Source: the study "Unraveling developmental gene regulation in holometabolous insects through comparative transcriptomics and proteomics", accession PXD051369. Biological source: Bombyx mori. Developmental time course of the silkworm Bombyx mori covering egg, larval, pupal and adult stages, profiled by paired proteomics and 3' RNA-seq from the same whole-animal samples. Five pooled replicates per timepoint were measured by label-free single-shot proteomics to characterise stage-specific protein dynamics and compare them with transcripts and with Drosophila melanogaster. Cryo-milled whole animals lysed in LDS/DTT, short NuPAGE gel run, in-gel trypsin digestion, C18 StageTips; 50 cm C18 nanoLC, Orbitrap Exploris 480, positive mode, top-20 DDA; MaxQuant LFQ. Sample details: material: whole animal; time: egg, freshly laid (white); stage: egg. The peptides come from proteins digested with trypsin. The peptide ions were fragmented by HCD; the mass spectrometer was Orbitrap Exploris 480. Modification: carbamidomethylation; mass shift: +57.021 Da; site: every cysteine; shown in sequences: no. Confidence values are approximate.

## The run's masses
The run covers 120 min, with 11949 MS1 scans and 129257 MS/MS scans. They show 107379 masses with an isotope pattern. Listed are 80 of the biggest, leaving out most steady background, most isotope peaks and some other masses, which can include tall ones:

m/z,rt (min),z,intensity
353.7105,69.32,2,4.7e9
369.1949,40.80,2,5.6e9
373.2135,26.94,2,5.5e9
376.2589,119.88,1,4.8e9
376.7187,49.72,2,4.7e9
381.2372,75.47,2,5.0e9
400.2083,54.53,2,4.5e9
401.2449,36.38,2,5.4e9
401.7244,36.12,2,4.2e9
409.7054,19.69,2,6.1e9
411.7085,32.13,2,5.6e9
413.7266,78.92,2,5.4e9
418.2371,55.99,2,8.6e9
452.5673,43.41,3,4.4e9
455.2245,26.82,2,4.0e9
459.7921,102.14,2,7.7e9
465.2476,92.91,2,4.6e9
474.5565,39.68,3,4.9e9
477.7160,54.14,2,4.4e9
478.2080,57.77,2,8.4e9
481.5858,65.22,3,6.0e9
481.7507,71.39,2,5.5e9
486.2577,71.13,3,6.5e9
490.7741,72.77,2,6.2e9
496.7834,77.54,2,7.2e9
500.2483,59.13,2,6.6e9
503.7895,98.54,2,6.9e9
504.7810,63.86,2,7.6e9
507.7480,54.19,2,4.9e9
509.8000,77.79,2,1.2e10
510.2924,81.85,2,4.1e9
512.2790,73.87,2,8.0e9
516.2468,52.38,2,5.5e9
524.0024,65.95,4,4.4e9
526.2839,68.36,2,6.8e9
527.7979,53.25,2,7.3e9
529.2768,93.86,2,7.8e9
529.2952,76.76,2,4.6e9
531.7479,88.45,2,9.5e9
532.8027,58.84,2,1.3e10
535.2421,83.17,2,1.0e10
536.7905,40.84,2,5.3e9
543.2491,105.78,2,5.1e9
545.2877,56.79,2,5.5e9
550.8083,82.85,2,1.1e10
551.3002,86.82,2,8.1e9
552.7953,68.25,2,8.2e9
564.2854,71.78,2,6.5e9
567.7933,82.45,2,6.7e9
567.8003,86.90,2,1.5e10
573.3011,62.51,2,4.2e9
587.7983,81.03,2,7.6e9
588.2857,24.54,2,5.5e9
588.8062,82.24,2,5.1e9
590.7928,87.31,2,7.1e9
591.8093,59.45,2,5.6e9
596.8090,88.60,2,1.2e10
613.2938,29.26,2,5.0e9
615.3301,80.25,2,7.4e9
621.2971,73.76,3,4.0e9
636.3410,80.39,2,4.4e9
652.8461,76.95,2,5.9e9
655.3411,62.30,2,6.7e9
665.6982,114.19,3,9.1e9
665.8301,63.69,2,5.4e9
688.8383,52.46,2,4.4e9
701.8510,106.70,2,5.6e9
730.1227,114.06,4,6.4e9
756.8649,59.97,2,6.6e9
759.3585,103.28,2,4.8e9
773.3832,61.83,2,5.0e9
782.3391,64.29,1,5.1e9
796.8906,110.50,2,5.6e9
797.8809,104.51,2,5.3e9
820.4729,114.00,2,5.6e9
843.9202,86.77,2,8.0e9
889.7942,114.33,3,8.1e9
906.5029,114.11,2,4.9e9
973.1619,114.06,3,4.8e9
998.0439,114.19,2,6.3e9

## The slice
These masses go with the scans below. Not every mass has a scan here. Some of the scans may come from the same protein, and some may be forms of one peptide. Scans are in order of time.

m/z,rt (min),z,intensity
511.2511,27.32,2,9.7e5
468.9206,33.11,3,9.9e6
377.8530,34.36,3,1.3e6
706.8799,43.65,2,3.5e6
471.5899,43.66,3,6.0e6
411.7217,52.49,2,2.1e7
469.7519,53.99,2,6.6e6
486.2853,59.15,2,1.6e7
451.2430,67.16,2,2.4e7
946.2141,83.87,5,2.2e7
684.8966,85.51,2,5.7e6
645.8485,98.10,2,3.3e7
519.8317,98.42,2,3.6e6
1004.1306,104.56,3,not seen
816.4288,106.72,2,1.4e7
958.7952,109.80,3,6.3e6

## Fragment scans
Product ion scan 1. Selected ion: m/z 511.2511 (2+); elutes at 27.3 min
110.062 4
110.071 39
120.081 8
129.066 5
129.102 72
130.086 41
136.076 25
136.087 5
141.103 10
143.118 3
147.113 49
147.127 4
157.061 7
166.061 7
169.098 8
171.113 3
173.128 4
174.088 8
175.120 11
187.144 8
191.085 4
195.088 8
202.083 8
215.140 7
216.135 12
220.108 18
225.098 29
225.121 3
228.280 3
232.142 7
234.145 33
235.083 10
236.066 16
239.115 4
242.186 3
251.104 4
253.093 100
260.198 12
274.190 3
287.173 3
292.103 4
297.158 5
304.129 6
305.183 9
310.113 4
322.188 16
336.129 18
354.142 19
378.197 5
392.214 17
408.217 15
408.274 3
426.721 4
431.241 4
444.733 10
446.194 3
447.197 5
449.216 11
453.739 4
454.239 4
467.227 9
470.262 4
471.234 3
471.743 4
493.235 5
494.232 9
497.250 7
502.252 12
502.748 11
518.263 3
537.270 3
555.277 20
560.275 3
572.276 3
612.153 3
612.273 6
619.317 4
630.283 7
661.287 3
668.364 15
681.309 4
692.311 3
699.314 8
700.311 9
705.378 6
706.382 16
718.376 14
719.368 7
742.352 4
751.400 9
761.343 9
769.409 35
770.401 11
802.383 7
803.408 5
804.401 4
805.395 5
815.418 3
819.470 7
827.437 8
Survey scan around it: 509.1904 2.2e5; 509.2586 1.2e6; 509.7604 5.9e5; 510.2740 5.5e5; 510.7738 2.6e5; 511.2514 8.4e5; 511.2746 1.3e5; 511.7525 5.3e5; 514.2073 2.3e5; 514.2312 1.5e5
Fragment assignments:
147.113: y1
234.145: y2
305.183: y3
392.214: y4
555.277: y5
668.364: y6
769.409: y7
453.739: y8++
253.093: b2
354.142: b3
467.227: b4
630.283: b5
129.102: y1-H2O
130.086: y1-NH3
216.135: y2-H2O
287.173: y3-H2O
537.270: y5-H2O
751.400: y7-H2O
444.733: y8-H2O++
235.083: b2-H2O
336.129: b3-H2O
449.216: b4-H2O
612.273: b5-H2O
699.314: b6-H2O
225.098: a2
187.144: internal-TI-CO
215.140: internal-TI
239.115: internal-HT
251.104: internal-YS
110.071: immonium H
136.076: immonium Y
454.239: y8++ isotope
Likeliest peptide: DHTIYSASK
ID confidence: 0.99
Protein: Ketoreductase domain-containing protein (A0A8R1WJE0)

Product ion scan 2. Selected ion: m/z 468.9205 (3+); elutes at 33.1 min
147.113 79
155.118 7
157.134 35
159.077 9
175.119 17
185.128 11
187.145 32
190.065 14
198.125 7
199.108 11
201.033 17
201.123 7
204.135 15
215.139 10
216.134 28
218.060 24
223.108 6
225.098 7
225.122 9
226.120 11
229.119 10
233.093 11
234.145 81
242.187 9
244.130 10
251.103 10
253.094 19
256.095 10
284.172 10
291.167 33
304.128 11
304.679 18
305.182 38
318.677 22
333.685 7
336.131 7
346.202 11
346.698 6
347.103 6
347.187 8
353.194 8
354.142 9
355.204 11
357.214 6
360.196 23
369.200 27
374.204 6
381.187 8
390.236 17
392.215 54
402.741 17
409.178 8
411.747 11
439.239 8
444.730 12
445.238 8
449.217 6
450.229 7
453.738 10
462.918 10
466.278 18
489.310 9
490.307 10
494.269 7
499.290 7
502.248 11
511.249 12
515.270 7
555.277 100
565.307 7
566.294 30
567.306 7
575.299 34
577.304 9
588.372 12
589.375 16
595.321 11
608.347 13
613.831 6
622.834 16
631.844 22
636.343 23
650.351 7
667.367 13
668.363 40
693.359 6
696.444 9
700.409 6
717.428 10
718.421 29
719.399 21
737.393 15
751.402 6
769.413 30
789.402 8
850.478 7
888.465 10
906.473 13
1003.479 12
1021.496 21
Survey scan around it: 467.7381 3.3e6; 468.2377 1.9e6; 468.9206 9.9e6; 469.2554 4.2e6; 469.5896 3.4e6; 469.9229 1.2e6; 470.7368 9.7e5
Compared with scan 1, this peptide measures about 383.25 Da heavier. Recurring here: that scan's y1, y2, y3, y4, y5, y6, y7 and y8++. Moved by the same mass: scan 1's b2 to 636.343 (b6 here), b3 to 737.393 (b7 here), b4 to 850.478 (b8 here).
Fragment assignments:
147.113: y1
234.145: y2
305.182: y3
392.215: y4
555.277: y5
668.363: y6
769.413: y7
906.473: y8
453.738: y8++
1021.496: y9
511.249: y9++
575.299: y10++
631.844: y11++
667.367: y12++
499.290: b5
636.343: b6
318.677: b6++
737.393: b7
369.200: b7++
850.478: b8
216.134: y2-H2O
374.204: y4-H2O
650.351: y6-H2O
751.402: y7-H2O
888.465: y8-H2O
444.730: y8-H2O++
1003.479: y9-H2O
502.248: y9-H2O++
566.294: y10-H2O++
622.834: y11-H2O++
360.196: b7-H2O++
577.304: b11-H2O++
462.918: precursor-H2O+++
157.134: internal-AL-CO
159.077: internal-SA
185.128: internal-AL
187.145: internal-TI-CO
215.139: internal-TI
223.108: internal-YS-CO
225.098: internal-DH-CO
233.093: internal-YS-H2O
242.187: internal-LK
244.130: internal-KD
251.103: internal-YS
253.094: internal-DH
336.131: internal-DHT-H2O
354.142: internal-DHT
357.214: internal-LKD
381.187: internal-KDH
Likeliest peptide: AALKDHTIYSASK
ID confidence: 0.99
Protein: Ketoreductase domain-containing protein (A0A8R1WJE0)

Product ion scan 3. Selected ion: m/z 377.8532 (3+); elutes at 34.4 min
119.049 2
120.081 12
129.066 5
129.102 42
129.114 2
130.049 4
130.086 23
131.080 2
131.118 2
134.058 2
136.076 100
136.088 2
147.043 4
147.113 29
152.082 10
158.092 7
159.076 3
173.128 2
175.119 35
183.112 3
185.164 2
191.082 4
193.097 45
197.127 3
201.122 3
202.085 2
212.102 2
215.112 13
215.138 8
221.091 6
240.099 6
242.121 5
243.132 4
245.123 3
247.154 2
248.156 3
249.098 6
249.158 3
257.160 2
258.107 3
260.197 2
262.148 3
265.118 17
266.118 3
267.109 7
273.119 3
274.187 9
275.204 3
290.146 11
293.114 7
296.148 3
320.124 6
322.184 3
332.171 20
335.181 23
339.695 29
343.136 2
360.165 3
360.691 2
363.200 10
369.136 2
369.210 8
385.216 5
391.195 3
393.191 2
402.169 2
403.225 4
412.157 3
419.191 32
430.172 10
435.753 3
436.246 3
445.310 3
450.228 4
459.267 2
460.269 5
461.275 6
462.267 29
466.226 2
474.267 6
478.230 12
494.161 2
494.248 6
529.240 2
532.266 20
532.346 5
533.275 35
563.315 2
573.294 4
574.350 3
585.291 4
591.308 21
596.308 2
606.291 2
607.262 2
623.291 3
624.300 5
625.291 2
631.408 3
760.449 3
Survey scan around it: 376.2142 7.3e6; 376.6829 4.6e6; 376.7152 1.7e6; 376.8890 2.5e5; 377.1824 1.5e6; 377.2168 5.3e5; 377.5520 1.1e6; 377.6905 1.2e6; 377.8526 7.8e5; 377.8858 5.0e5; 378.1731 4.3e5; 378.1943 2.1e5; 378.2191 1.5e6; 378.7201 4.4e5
Fragment assignments:
175.119: y1
274.187: y2
403.225: y3
474.267: y4
267.109: b2
134.058: b2++
430.172: b3
529.240: b4
158.092: y1-NH3
257.160: y2-NH3
385.216: y3-H2O
249.098: b2-H2O
412.157: b3-H2O
129.114: immonium R
136.076: immonium Y
Likeliest peptide: EHYVEAEVR
ID confidence: 0.99
Protein: non-specific serine/threonine protein kinase (A0A8R2GAR9)

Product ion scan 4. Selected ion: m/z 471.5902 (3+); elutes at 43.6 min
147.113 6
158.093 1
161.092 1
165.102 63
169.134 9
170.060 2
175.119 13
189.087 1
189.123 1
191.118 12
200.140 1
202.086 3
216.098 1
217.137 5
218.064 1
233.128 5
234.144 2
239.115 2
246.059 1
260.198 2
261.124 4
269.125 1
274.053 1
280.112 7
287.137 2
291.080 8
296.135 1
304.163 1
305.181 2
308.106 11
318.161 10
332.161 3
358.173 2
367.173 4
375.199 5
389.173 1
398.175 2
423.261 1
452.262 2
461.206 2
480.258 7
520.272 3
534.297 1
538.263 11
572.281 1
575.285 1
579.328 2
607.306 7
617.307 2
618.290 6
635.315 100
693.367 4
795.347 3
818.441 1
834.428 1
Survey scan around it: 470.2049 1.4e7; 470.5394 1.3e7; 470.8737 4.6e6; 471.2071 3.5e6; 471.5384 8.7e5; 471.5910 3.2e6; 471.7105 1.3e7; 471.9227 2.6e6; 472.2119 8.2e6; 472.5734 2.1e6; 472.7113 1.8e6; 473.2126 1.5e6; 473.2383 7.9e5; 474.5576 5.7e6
Fragment assignments:
147.113: y1
234.144: y2
305.181: y3
520.272: y5
607.306: y6
834.428: y8
239.115: b2
296.135: b3
367.173: b4
480.258: b5
579.328: b6
693.367: b7
452.262: a5
Likeliest peptide: THGAIVNISSQASK
ID confidence: 0.90
Protein: Ketoreductase domain-containing protein (A0A8R1WJE0)

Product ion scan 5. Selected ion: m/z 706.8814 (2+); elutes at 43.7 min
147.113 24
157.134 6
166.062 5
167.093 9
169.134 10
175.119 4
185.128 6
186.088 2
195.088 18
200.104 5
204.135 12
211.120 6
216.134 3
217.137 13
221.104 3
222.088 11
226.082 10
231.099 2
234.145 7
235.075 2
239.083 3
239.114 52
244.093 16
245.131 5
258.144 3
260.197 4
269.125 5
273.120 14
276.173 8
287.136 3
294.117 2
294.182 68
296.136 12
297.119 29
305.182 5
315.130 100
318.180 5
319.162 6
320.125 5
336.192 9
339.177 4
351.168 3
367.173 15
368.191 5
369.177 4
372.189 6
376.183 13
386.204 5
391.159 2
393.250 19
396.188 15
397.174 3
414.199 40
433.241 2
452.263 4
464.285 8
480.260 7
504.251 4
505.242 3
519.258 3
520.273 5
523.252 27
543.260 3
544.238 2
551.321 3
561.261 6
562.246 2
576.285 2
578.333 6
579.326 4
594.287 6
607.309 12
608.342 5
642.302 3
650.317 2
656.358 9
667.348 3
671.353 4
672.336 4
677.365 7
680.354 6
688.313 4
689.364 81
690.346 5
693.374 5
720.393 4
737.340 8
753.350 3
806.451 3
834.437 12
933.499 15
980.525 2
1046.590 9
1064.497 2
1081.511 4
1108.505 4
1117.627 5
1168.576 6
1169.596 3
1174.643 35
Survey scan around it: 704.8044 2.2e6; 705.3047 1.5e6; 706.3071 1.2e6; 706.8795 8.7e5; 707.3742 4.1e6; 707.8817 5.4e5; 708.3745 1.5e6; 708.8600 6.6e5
The same neutral mass as scan 4, at another charge and at about the same time. Recurring here: that scan's b6, b7, y1, y2, y3, y5, y6 and y8.
Fragment assignments:
147.113: y1
234.145: y2
305.182: y3
433.241: y4
520.273: y5
607.309: y6
720.393: y7
834.437: y8
933.499: y9
1046.590: y10
1117.627: y11
1174.643: y12
656.358: y13++
239.114: b2
296.136: b3
367.173: b4
480.260: b5
579.326: b6
693.374: b7
806.451: b8
980.525: b10
216.134: y2-H2O
221.104: b2-H2O
211.120: a2
339.177: a4
452.263: a5
269.125: internal-SQA-H2O
287.136: internal-SQA
Likeliest peptide: THGAIVNISSQASK
ID confidence: 0.99
Protein: Ketoreductase domain-containing protein (A0A8R1WJE0)

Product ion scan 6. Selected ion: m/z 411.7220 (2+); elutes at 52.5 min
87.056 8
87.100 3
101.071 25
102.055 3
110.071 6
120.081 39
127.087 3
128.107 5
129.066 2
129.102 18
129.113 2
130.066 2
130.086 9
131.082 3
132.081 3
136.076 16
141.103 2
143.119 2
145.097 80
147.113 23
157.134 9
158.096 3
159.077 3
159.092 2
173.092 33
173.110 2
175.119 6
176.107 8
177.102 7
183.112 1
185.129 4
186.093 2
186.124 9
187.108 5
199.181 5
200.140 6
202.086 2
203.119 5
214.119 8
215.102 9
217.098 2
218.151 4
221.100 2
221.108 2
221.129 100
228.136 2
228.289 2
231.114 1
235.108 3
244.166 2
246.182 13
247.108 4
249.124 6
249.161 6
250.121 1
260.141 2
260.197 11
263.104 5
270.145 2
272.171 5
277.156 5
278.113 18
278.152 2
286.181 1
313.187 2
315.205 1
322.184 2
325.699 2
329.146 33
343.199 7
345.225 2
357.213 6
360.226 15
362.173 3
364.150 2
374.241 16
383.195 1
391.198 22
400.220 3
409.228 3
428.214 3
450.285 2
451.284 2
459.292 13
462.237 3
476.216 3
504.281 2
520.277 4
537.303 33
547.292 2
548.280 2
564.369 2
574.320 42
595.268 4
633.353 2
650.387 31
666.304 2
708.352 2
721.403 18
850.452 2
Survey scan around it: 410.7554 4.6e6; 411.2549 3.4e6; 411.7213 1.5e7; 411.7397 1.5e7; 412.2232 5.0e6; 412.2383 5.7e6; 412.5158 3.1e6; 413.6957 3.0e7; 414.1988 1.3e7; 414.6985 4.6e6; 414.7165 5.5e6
Fragment assignments:
147.113: y1
246.182: y2
360.226: y3
459.292: y4
574.320: y5
249.124: b2
364.150: b3
129.102: y1-H2O
130.086: y1-NH3
343.199: y3-NH3
231.114: b2-H2O
221.129: a2
313.187: internal-VNV
329.146: internal-DVN
362.173: internal-FDV
428.214: internal-DVNV
476.216: internal-FDVN
87.056: immonium N
120.081: immonium F
Likeliest peptide: TFDVNVK
ID confidence: 0.98
Protein: Ketoreductase domain-containing protein (A0A8R1WJE0)

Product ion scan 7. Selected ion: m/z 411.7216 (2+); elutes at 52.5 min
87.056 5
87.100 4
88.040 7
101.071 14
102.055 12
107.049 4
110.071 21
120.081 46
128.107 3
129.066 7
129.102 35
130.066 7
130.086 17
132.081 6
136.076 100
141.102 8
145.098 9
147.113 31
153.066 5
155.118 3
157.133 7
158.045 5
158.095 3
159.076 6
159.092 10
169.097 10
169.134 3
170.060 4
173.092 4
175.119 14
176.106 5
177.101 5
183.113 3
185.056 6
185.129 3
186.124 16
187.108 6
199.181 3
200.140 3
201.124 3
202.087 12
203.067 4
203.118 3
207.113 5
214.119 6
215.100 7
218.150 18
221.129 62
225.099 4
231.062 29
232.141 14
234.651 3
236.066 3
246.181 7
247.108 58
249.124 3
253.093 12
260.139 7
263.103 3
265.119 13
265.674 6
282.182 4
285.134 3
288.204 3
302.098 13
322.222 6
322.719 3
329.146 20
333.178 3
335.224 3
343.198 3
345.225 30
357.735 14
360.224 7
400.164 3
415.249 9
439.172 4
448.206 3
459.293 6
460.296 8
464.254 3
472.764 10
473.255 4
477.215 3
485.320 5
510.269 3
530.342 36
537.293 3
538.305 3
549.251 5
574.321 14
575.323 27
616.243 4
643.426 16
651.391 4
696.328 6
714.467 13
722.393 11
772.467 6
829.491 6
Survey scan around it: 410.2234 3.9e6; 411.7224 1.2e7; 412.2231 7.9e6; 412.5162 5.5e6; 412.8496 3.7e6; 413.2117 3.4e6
Same precursor as scan 6 and at about the same time. The peaks in common include scan 6's b2, y1, y2, y3, y4 and y5.
Fragment assignments:
147.113: y1
246.181: y2
360.224: y3
459.293: y4
574.321: y5
249.124: b2
129.102: y1-H2O
130.086: y1-NH3
343.198: y3-NH3
221.129: a2
87.056: immonium N
88.040: immonium D
120.081: immonium F
Likeliest peptide: TFDVNVK
ID confidence: 0.99
Protein: Ketoreductase domain-containing protein (A0A8R1WJE0)

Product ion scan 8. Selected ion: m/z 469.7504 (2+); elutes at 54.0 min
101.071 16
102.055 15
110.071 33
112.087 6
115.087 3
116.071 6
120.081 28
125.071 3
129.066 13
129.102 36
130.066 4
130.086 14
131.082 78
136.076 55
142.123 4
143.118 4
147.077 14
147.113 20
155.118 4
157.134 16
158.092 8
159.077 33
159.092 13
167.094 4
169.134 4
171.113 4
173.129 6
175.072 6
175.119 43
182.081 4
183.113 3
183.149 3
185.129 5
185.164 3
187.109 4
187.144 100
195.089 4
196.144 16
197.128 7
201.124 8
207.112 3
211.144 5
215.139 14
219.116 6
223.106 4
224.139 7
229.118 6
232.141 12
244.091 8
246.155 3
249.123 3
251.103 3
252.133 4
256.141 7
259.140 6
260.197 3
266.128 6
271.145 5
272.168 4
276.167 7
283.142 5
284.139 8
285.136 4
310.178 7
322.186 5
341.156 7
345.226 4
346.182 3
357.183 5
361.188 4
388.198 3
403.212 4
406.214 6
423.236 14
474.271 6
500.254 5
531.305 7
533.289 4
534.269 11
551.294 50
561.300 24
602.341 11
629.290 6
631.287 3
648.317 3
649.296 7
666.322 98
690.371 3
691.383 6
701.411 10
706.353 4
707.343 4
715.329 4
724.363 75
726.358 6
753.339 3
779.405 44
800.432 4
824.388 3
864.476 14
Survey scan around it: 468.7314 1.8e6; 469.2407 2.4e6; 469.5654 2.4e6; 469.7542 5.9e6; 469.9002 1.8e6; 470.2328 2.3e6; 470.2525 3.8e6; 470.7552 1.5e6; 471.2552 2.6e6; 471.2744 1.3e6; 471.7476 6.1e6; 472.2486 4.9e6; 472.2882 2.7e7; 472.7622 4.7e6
Fragment assignments:
175.119: y1
232.141: y2
474.271: y4
561.300: y5
724.363: y6
215.139: b2
158.092: y1-NH3
706.353: y6-H2O
707.343: y6-NH3
197.128: b2-H2O
187.144: a2
102.055: immonium E
112.087: immonium R-NH3
136.076: immonium Y
Likeliest peptide: TIYSLEGR
ID confidence: 0.99
Protein: non-specific serine/threonine protein kinase (A0A8R2GAR9)
Likely also present: SSSSGHYVAWVAR, charge 3, m/z 469.57; its peaks: b2 175.072, y2 246.155, y3 345.226, y4 531.305, y5 602.341, y6 701.411, y7 864.476

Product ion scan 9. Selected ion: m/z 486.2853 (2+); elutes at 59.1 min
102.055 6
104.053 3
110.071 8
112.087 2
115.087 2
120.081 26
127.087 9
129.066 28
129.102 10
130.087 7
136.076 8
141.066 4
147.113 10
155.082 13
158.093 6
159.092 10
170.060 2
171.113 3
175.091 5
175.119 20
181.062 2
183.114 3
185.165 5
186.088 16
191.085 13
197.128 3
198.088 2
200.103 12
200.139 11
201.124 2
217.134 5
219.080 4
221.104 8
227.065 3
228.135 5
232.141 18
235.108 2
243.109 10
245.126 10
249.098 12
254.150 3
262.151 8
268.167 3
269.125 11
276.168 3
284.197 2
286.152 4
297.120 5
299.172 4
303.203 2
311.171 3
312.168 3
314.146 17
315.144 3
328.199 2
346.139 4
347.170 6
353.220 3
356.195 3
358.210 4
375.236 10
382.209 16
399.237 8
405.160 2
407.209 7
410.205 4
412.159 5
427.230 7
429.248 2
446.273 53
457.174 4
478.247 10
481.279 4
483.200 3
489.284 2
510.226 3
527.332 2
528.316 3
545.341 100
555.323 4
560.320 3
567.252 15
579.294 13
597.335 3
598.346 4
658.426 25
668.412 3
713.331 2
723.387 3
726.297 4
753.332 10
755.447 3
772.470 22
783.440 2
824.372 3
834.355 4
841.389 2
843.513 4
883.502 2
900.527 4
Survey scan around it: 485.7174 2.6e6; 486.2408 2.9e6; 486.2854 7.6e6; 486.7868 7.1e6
Fragment assignments:
175.119: y1
262.151: y2
375.236: y3
446.273: y4
545.341: y5
658.426: y6
772.470: y7
843.513: y8
900.527: y9
129.066: b2
200.103: b3
314.146: b4
427.230: b5
597.335: b7
158.093: y1-NH3
245.126: y2-NH3
358.210: y3-NH3
429.248: y4-NH3
527.332: y5-H2O
528.316: y5-NH3
755.447: y7-NH3
883.502: y9-NH3
297.120: b4-NH3
410.205: b5-NH3
286.152: a4
399.237: a5
171.113: internal-VA
183.114: internal-LS-H2O
186.088: internal-AN
200.139: internal-NI-CO
201.124: internal-LS
228.135: internal-NI
243.109: internal-GAN
284.197: internal-IVA
299.172: internal-ANI
356.195: internal-GANI
112.087: immonium R-NH3
Likeliest peptide: AGANIVALSR
ID confidence: 0.99
Protein: Ketoreductase domain-containing protein (A0A8R1WJE0)

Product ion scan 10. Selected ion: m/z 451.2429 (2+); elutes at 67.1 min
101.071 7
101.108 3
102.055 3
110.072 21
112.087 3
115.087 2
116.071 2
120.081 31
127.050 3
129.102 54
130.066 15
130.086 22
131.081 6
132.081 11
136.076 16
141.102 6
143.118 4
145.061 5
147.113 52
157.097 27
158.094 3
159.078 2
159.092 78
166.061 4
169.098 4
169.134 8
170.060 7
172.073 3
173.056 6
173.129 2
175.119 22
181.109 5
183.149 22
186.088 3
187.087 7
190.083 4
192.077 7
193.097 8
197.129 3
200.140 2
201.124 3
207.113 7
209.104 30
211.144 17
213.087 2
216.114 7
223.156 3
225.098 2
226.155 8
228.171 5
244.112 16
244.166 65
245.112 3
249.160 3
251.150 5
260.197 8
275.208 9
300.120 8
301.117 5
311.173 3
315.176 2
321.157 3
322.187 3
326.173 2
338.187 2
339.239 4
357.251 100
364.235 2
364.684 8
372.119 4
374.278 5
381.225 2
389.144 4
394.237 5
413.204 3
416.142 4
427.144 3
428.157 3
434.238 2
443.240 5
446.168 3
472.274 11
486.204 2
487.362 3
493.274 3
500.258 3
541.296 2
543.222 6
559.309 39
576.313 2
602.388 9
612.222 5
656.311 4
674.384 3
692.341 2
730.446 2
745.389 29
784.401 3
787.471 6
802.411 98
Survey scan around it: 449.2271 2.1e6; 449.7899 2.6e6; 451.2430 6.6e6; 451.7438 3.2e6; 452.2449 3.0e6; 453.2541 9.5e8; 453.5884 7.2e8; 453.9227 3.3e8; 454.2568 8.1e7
Fragment assignments:
147.113: y1
260.197: y2
357.251: y3
472.274: y4
559.309: y5
745.389: y6
802.411: y7
157.097: b2
130.086: y1-NH3
339.239: y3-H2O
541.296: y5-H2O
364.684: y6-NH3++
784.401: y7-H2O
129.102: a2
183.149: internal-PI-CO
211.144: internal-PI
213.087: internal-DP
300.120: internal-SDP
326.173: internal-DPI
389.144: internal-WSD
413.204: internal-SDPI
446.168: internal-GWSD
101.108: immonium K
159.092: immonium W
Likeliest peptide: VGWSDPIK
ID confidence: 0.99
Protein: Ketoreductase domain-containing protein (A0A8R1WJE0)

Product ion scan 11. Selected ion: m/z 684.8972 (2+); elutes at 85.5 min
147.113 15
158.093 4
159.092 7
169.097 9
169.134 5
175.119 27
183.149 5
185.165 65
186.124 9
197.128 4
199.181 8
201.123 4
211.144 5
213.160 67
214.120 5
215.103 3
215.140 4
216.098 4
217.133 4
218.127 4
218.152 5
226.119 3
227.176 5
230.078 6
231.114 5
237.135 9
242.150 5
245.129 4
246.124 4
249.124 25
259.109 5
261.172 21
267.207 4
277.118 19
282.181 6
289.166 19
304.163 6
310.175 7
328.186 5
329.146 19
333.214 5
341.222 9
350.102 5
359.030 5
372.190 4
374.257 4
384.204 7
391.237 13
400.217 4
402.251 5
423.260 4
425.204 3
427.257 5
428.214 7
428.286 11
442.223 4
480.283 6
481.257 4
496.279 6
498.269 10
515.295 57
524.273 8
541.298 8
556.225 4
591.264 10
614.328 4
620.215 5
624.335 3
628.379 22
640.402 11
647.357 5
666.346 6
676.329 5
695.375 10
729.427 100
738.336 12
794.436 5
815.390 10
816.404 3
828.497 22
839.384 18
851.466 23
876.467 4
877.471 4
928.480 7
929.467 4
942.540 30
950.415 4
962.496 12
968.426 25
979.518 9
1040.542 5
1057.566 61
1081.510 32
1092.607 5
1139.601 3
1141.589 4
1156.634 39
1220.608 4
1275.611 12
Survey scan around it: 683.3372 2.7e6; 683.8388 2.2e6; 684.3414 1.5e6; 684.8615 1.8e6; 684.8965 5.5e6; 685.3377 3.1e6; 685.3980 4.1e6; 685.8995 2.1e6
Fragment assignments:
175.119: y1
515.295: y5
628.379: y6
729.427: y7
828.497: y8
942.540: y9
1057.566: y10
1156.634: y11
213.160: b2
427.257: b4
541.298: b5
158.093: y1-NH3
498.269: y5-NH3
1040.542: y10-NH3
1139.601: y11-NH3
524.273: b5-NH3
185.165: a2
183.149: internal-LP-CO
186.124: internal-NV-CO
197.128: internal-TL-H2O
201.123: internal-VT
211.144: internal-LP
214.120: internal-NV
215.103: internal-VD
215.140: internal-TL
230.078: internal-DN
328.186: internal-LVD
329.146: internal-VDN
428.214: internal-VDNV
Likeliest peptide: VLVDNVTLPSGVR
ID confidence: 0.99
Protein: non-specific serine/threonine protein kinase (A0A8R2GAR9)

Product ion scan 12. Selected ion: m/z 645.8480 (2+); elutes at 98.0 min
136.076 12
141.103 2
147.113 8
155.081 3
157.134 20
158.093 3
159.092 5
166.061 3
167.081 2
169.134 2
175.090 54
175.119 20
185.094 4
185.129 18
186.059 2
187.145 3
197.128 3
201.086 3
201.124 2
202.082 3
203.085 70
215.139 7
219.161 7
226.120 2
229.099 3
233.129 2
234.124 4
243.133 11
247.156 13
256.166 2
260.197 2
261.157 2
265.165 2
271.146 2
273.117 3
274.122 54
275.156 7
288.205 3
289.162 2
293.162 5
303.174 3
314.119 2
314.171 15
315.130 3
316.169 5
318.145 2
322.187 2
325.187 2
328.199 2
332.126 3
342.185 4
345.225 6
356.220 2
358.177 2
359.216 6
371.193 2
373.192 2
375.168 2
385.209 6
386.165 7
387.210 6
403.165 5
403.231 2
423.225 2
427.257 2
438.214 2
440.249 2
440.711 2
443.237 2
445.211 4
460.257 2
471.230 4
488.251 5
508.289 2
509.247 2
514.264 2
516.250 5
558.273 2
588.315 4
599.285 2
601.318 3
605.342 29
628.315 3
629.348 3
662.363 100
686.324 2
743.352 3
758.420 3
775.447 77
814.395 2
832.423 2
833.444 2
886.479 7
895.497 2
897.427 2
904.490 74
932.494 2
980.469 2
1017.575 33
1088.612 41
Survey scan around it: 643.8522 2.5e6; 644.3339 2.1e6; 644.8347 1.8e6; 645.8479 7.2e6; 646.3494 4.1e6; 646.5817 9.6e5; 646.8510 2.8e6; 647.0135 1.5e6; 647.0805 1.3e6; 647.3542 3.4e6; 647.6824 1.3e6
Fragment assignments:
175.119: y1
288.205: y2
345.225: y3
508.289: y4
605.342: y5
662.363: y6
775.447: y7
904.490: y8
1017.575: y9
1088.612: y10
203.085: b2
274.122: b3
387.210: b4
516.250: b5
158.093: y1-NH3
328.199: y3-NH3
588.315: y5-NH3
758.420: y7-NH3
886.479: y8-H2O
175.090: a2
488.251: a5
155.081: internal-GP
157.134: internal-AL-CO
185.129: internal-AL
215.139: internal-LE-CO
243.133: internal-LE
314.171: internal-ALE
316.169: internal-MAL
318.145: internal-GPY
356.220: internal-LEL
375.168: internal-GPYG
427.257: internal-ALEL
445.211: internal-MALE
136.076: immonium Y
Likeliest peptide: AMALELGPYGIR
ID confidence: 0.99
Protein: Ketoreductase domain-containing protein (A0A8R1WJE0)

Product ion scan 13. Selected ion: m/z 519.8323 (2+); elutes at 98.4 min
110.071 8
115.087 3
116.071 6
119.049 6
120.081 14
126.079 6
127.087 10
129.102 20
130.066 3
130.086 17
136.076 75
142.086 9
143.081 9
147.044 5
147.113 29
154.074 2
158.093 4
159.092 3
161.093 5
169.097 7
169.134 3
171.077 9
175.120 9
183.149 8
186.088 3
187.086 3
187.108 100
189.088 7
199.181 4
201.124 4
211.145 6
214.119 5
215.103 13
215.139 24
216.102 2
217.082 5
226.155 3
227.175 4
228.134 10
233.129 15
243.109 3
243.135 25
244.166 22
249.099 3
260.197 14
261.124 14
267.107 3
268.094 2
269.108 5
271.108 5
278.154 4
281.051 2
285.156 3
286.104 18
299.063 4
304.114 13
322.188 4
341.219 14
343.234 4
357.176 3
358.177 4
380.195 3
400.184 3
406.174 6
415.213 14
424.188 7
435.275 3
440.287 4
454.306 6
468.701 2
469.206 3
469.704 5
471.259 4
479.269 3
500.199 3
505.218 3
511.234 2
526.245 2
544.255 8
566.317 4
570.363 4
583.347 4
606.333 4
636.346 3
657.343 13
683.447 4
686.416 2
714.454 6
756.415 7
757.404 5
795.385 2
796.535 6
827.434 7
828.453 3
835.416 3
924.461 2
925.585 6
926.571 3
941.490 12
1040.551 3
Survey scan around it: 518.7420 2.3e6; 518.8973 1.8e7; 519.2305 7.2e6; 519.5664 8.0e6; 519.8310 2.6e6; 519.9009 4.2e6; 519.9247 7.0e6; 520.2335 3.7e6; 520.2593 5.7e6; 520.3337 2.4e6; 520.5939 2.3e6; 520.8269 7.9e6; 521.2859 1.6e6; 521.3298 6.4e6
Fragment assignments:
147.113: y1
244.166: y2
343.234: y3
570.363: y5
683.447: y6
796.535: y7
925.585: y8
243.135: b2
583.347: b5
129.102: y1-H2O
130.086: y1-NH3
226.155: y2-H2O
566.317: b5-NH3
215.139: a2
Likeliest peptide: IEILNIVPK
ID confidence: 0.99
Protein: Mitochondrial transcription rescue factor 1 C-terminal domain-containing protein (A0A8R2AQ64)
Likely also present: DVSTDVNAVLEHMK, charge 3, m/z 519.92; its peaks: b2 215.103, y2 278.154, y3 415.213, y4 544.255, y5 657.343, y6 756.415, y8 941.490

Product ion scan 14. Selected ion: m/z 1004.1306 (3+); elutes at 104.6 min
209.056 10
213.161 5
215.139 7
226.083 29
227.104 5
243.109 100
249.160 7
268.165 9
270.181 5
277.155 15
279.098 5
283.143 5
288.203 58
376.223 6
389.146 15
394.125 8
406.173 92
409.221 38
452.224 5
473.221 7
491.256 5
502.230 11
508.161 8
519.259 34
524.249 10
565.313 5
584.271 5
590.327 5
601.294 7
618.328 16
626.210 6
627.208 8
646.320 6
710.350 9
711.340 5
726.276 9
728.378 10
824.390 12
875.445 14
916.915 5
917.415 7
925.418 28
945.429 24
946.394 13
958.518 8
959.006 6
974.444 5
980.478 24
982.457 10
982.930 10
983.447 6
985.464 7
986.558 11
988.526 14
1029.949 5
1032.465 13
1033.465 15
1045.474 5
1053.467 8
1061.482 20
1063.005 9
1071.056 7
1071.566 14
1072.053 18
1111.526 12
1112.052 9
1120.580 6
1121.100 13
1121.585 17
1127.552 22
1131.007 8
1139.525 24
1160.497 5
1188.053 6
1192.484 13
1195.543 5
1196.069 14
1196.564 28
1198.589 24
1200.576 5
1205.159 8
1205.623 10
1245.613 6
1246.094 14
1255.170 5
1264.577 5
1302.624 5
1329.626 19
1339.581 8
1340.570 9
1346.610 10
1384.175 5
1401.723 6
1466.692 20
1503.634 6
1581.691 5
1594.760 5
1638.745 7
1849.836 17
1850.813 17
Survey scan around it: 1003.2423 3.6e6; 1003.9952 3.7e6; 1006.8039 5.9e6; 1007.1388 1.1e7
Fragment assignments: none
Likeliest peptide: unknown
Several fragments fit a peptide of similar m/z: NQYLVLGVGTNPNGDHMAFGVNSVDSFR, charge 3, m/z 1003.48; its peaks: b2 243.109, b3 406.173, y3 409.221, b4 519.259, y4 524.249, b5 618.328, y6 710.350, y7 824.390, y9 980.478, y10 1127.552, y11 1198.589, y12 1329.626, y13 1466.692, y17 1849.836

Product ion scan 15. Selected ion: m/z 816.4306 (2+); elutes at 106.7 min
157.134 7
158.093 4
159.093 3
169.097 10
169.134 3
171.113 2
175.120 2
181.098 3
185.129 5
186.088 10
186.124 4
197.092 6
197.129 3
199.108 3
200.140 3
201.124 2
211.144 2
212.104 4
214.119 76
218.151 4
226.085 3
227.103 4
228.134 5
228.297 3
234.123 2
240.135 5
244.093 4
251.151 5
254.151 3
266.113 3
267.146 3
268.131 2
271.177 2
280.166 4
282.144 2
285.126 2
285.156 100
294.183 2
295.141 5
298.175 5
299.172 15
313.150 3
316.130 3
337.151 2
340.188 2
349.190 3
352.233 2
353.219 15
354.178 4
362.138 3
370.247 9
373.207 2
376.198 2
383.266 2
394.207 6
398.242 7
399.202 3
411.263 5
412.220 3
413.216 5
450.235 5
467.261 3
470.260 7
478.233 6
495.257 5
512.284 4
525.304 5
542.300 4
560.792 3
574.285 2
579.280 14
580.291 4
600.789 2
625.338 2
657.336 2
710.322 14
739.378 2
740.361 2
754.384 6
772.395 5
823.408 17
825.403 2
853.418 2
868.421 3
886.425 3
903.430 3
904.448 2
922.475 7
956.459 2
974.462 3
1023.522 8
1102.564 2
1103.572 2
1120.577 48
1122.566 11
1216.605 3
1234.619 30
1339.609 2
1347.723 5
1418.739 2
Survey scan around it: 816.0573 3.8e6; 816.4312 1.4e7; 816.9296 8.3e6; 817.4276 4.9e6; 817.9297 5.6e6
Fragment assignments:
218.151: y2
349.190: y3
478.233: y4
579.280: y5
710.322: y6
823.408: y7
922.475: y8
1023.522: y9
1120.577: y10
560.792: y10++
1234.619: y11
1418.739: y13
214.119: b2
285.156: b3
398.242: b4
512.284: b5
200.140: y2-H2O
201.124: y2-NH3
1102.564: y10-H2O
1216.605: y11-H2O
197.092: b2-NH3
267.146: b3-H2O
268.131: b3-NH3
495.257: b5-NH3
186.124: a2
370.247: a4
157.134: internal-AI-CO
158.093: internal-NA-CO
171.113: internal-PT-CO
181.098: internal-PT-H2O
185.129: internal-AI
186.088: internal-NA
199.108: internal-PT
212.104: internal-NP
228.134: internal-IN
280.166: internal-PTV-H2O
295.141: internal-NPT-H2O
298.175: internal-PTV
299.172: internal-NAI
313.150: internal-NPT
362.138: internal-MTE
411.263: internal-PTVI
412.220: internal-NPTV
413.216: internal-NAIN
542.300: internal-PTVIM
1103.572: y10-H2O isotope
Likeliest peptide: VNAINPTVIMTEMAK
ID confidence: 0.99
Protein: Ketoreductase domain-containing protein (A0A8R1WJE0)

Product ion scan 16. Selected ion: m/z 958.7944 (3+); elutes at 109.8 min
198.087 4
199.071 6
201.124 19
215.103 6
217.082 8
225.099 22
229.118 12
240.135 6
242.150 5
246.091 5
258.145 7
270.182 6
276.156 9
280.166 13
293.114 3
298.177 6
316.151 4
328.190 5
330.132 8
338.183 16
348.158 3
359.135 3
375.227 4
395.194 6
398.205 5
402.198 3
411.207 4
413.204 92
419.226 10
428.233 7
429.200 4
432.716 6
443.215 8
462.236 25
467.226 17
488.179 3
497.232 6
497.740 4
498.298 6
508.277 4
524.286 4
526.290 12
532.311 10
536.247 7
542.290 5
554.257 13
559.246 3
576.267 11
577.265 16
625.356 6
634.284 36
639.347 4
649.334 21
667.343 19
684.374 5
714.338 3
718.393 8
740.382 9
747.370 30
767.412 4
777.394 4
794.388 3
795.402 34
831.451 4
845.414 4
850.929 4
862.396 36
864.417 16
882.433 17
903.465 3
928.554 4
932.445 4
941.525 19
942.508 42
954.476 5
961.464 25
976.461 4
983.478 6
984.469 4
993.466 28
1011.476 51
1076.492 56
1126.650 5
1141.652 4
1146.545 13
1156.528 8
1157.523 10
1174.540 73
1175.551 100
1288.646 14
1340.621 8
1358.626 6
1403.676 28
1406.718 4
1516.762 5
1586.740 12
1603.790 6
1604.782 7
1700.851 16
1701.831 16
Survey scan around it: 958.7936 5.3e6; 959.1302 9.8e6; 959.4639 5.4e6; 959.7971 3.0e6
Fragment assignments:
276.156: y2
462.236: y3
577.265: y4
634.284: y5
747.370: y6
862.396: y7
961.464: y8
1076.492: y9
1175.551: y10
1288.646: y11
1403.676: y12
1516.762: y13
1603.790: y14
1700.851: y15
850.929: y15++
225.099: b2
338.183: b3
467.226: b4
554.257: b5
667.343: b6
795.402: b7
398.205: b7++
882.433: b8
1011.476: b9
1174.540: b10
1358.626: b12
1586.740: b14
258.145: y2-H2O
536.247: b5-H2O
649.334: b6-H2O
777.394: b7-H2O
864.417: b8-H2O
432.716: b8-H2O++
993.466: b9-H2O
497.232: b9-H2O++
1156.528: b10-H2O
1157.523: b10-NH3
1340.621: b12-H2O
639.347: a6
767.412: a7
983.478: a9
1146.545: a10
199.071: internal-ES-H2O
201.124: internal-SL
215.103: internal-VD
217.082: internal-ES
229.118: internal-ID
242.150: internal-LQ
280.166: internal-PSI-H2O
293.114: internal-EY
298.177: internal-PSI
316.151: internal-SID
328.190: internal-DIV
330.132: internal-DVD
348.158: internal-YPS
359.135: internal-GDW
413.204: internal-PSID
429.200: internal-VDVD
443.215: internal-DIVD
488.179: internal-GDWE
526.290: internal-PSIDI
625.356: internal-PSIDIV
1604.782: y14 isotope
Likeliest peptide: SHLESLQSEYPSIDIVDVDIGDWEK
ID confidence: 0.99
Protein: Ketoreductase domain-containing protein (A0A8R1WJE0)

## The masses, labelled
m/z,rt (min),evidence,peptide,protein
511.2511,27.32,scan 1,DHTIYSASK,Ketoreductase domain-containing protein (A0A8R1WJE0)
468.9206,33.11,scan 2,AALKDHTIYSASK,Ketoreductase domain-containing protein (A0A8R1WJE0)
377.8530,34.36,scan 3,EHYVEAEVR,non-specific serine/threonine protein kinase (A0A8R2GAR9)
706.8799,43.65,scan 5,THGAIVNISSQASK,Ketoreductase domain-containing protein (A0A8R1WJE0)
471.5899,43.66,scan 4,THGAIVNISSQASK,Ketoreductase domain-containing protein (A0A8R1WJE0)
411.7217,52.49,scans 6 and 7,TFDVNVK,Ketoreductase domain-containing protein (A0A8R1WJE0)
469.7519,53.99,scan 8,TIYSLEGR,non-specific serine/threonine protein kinase (A0A8R2GAR9)
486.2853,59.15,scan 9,AGANIVALSR,Ketoreductase domain-containing protein (A0A8R1WJE0)
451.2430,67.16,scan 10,VGWSDPIK,Ketoreductase domain-containing protein (A0A8R1WJE0)
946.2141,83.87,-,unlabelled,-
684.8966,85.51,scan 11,VLVDNVTLPSGVR,non-specific serine/threonine protein kinase (A0A8R2GAR9)
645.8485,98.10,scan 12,AMALELGPYGIR,Ketoreductase domain-containing protein (A0A8R1WJE0)
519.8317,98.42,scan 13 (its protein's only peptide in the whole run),IEILNIVPK,Mitochondrial transcription rescue factor 1 C-terminal domain-containing protein (A0A8R2AQ64) (rests on one peptide)
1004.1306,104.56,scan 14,unlabelled,-
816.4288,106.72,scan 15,VNAINPTVIMTEMAK,Ketoreductase domain-containing protein (A0A8R1WJE0)
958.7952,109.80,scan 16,SHLESLQSEYPSIDIVDVDIGDWEK,Ketoreductase domain-containing protein (A0A8R1WJE0)

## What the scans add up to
- Scans 1, 2, 4, 5, 6, 7, 9, 10, 12, 15 and 16: 9 peptides of Ketoreductase domain-containing protein (A0A8R1WJE0). These scans cover residues 30-39, 42-66, 103-109, 127-153 and 162-196 of its 244 residues.
- Scans 3, 8 and 11: 3 peptides of non-specific serine/threonine protein kinase (A0A8R2GAR9). These scans cover residues 85-105 and 387-395 of its 624 residues.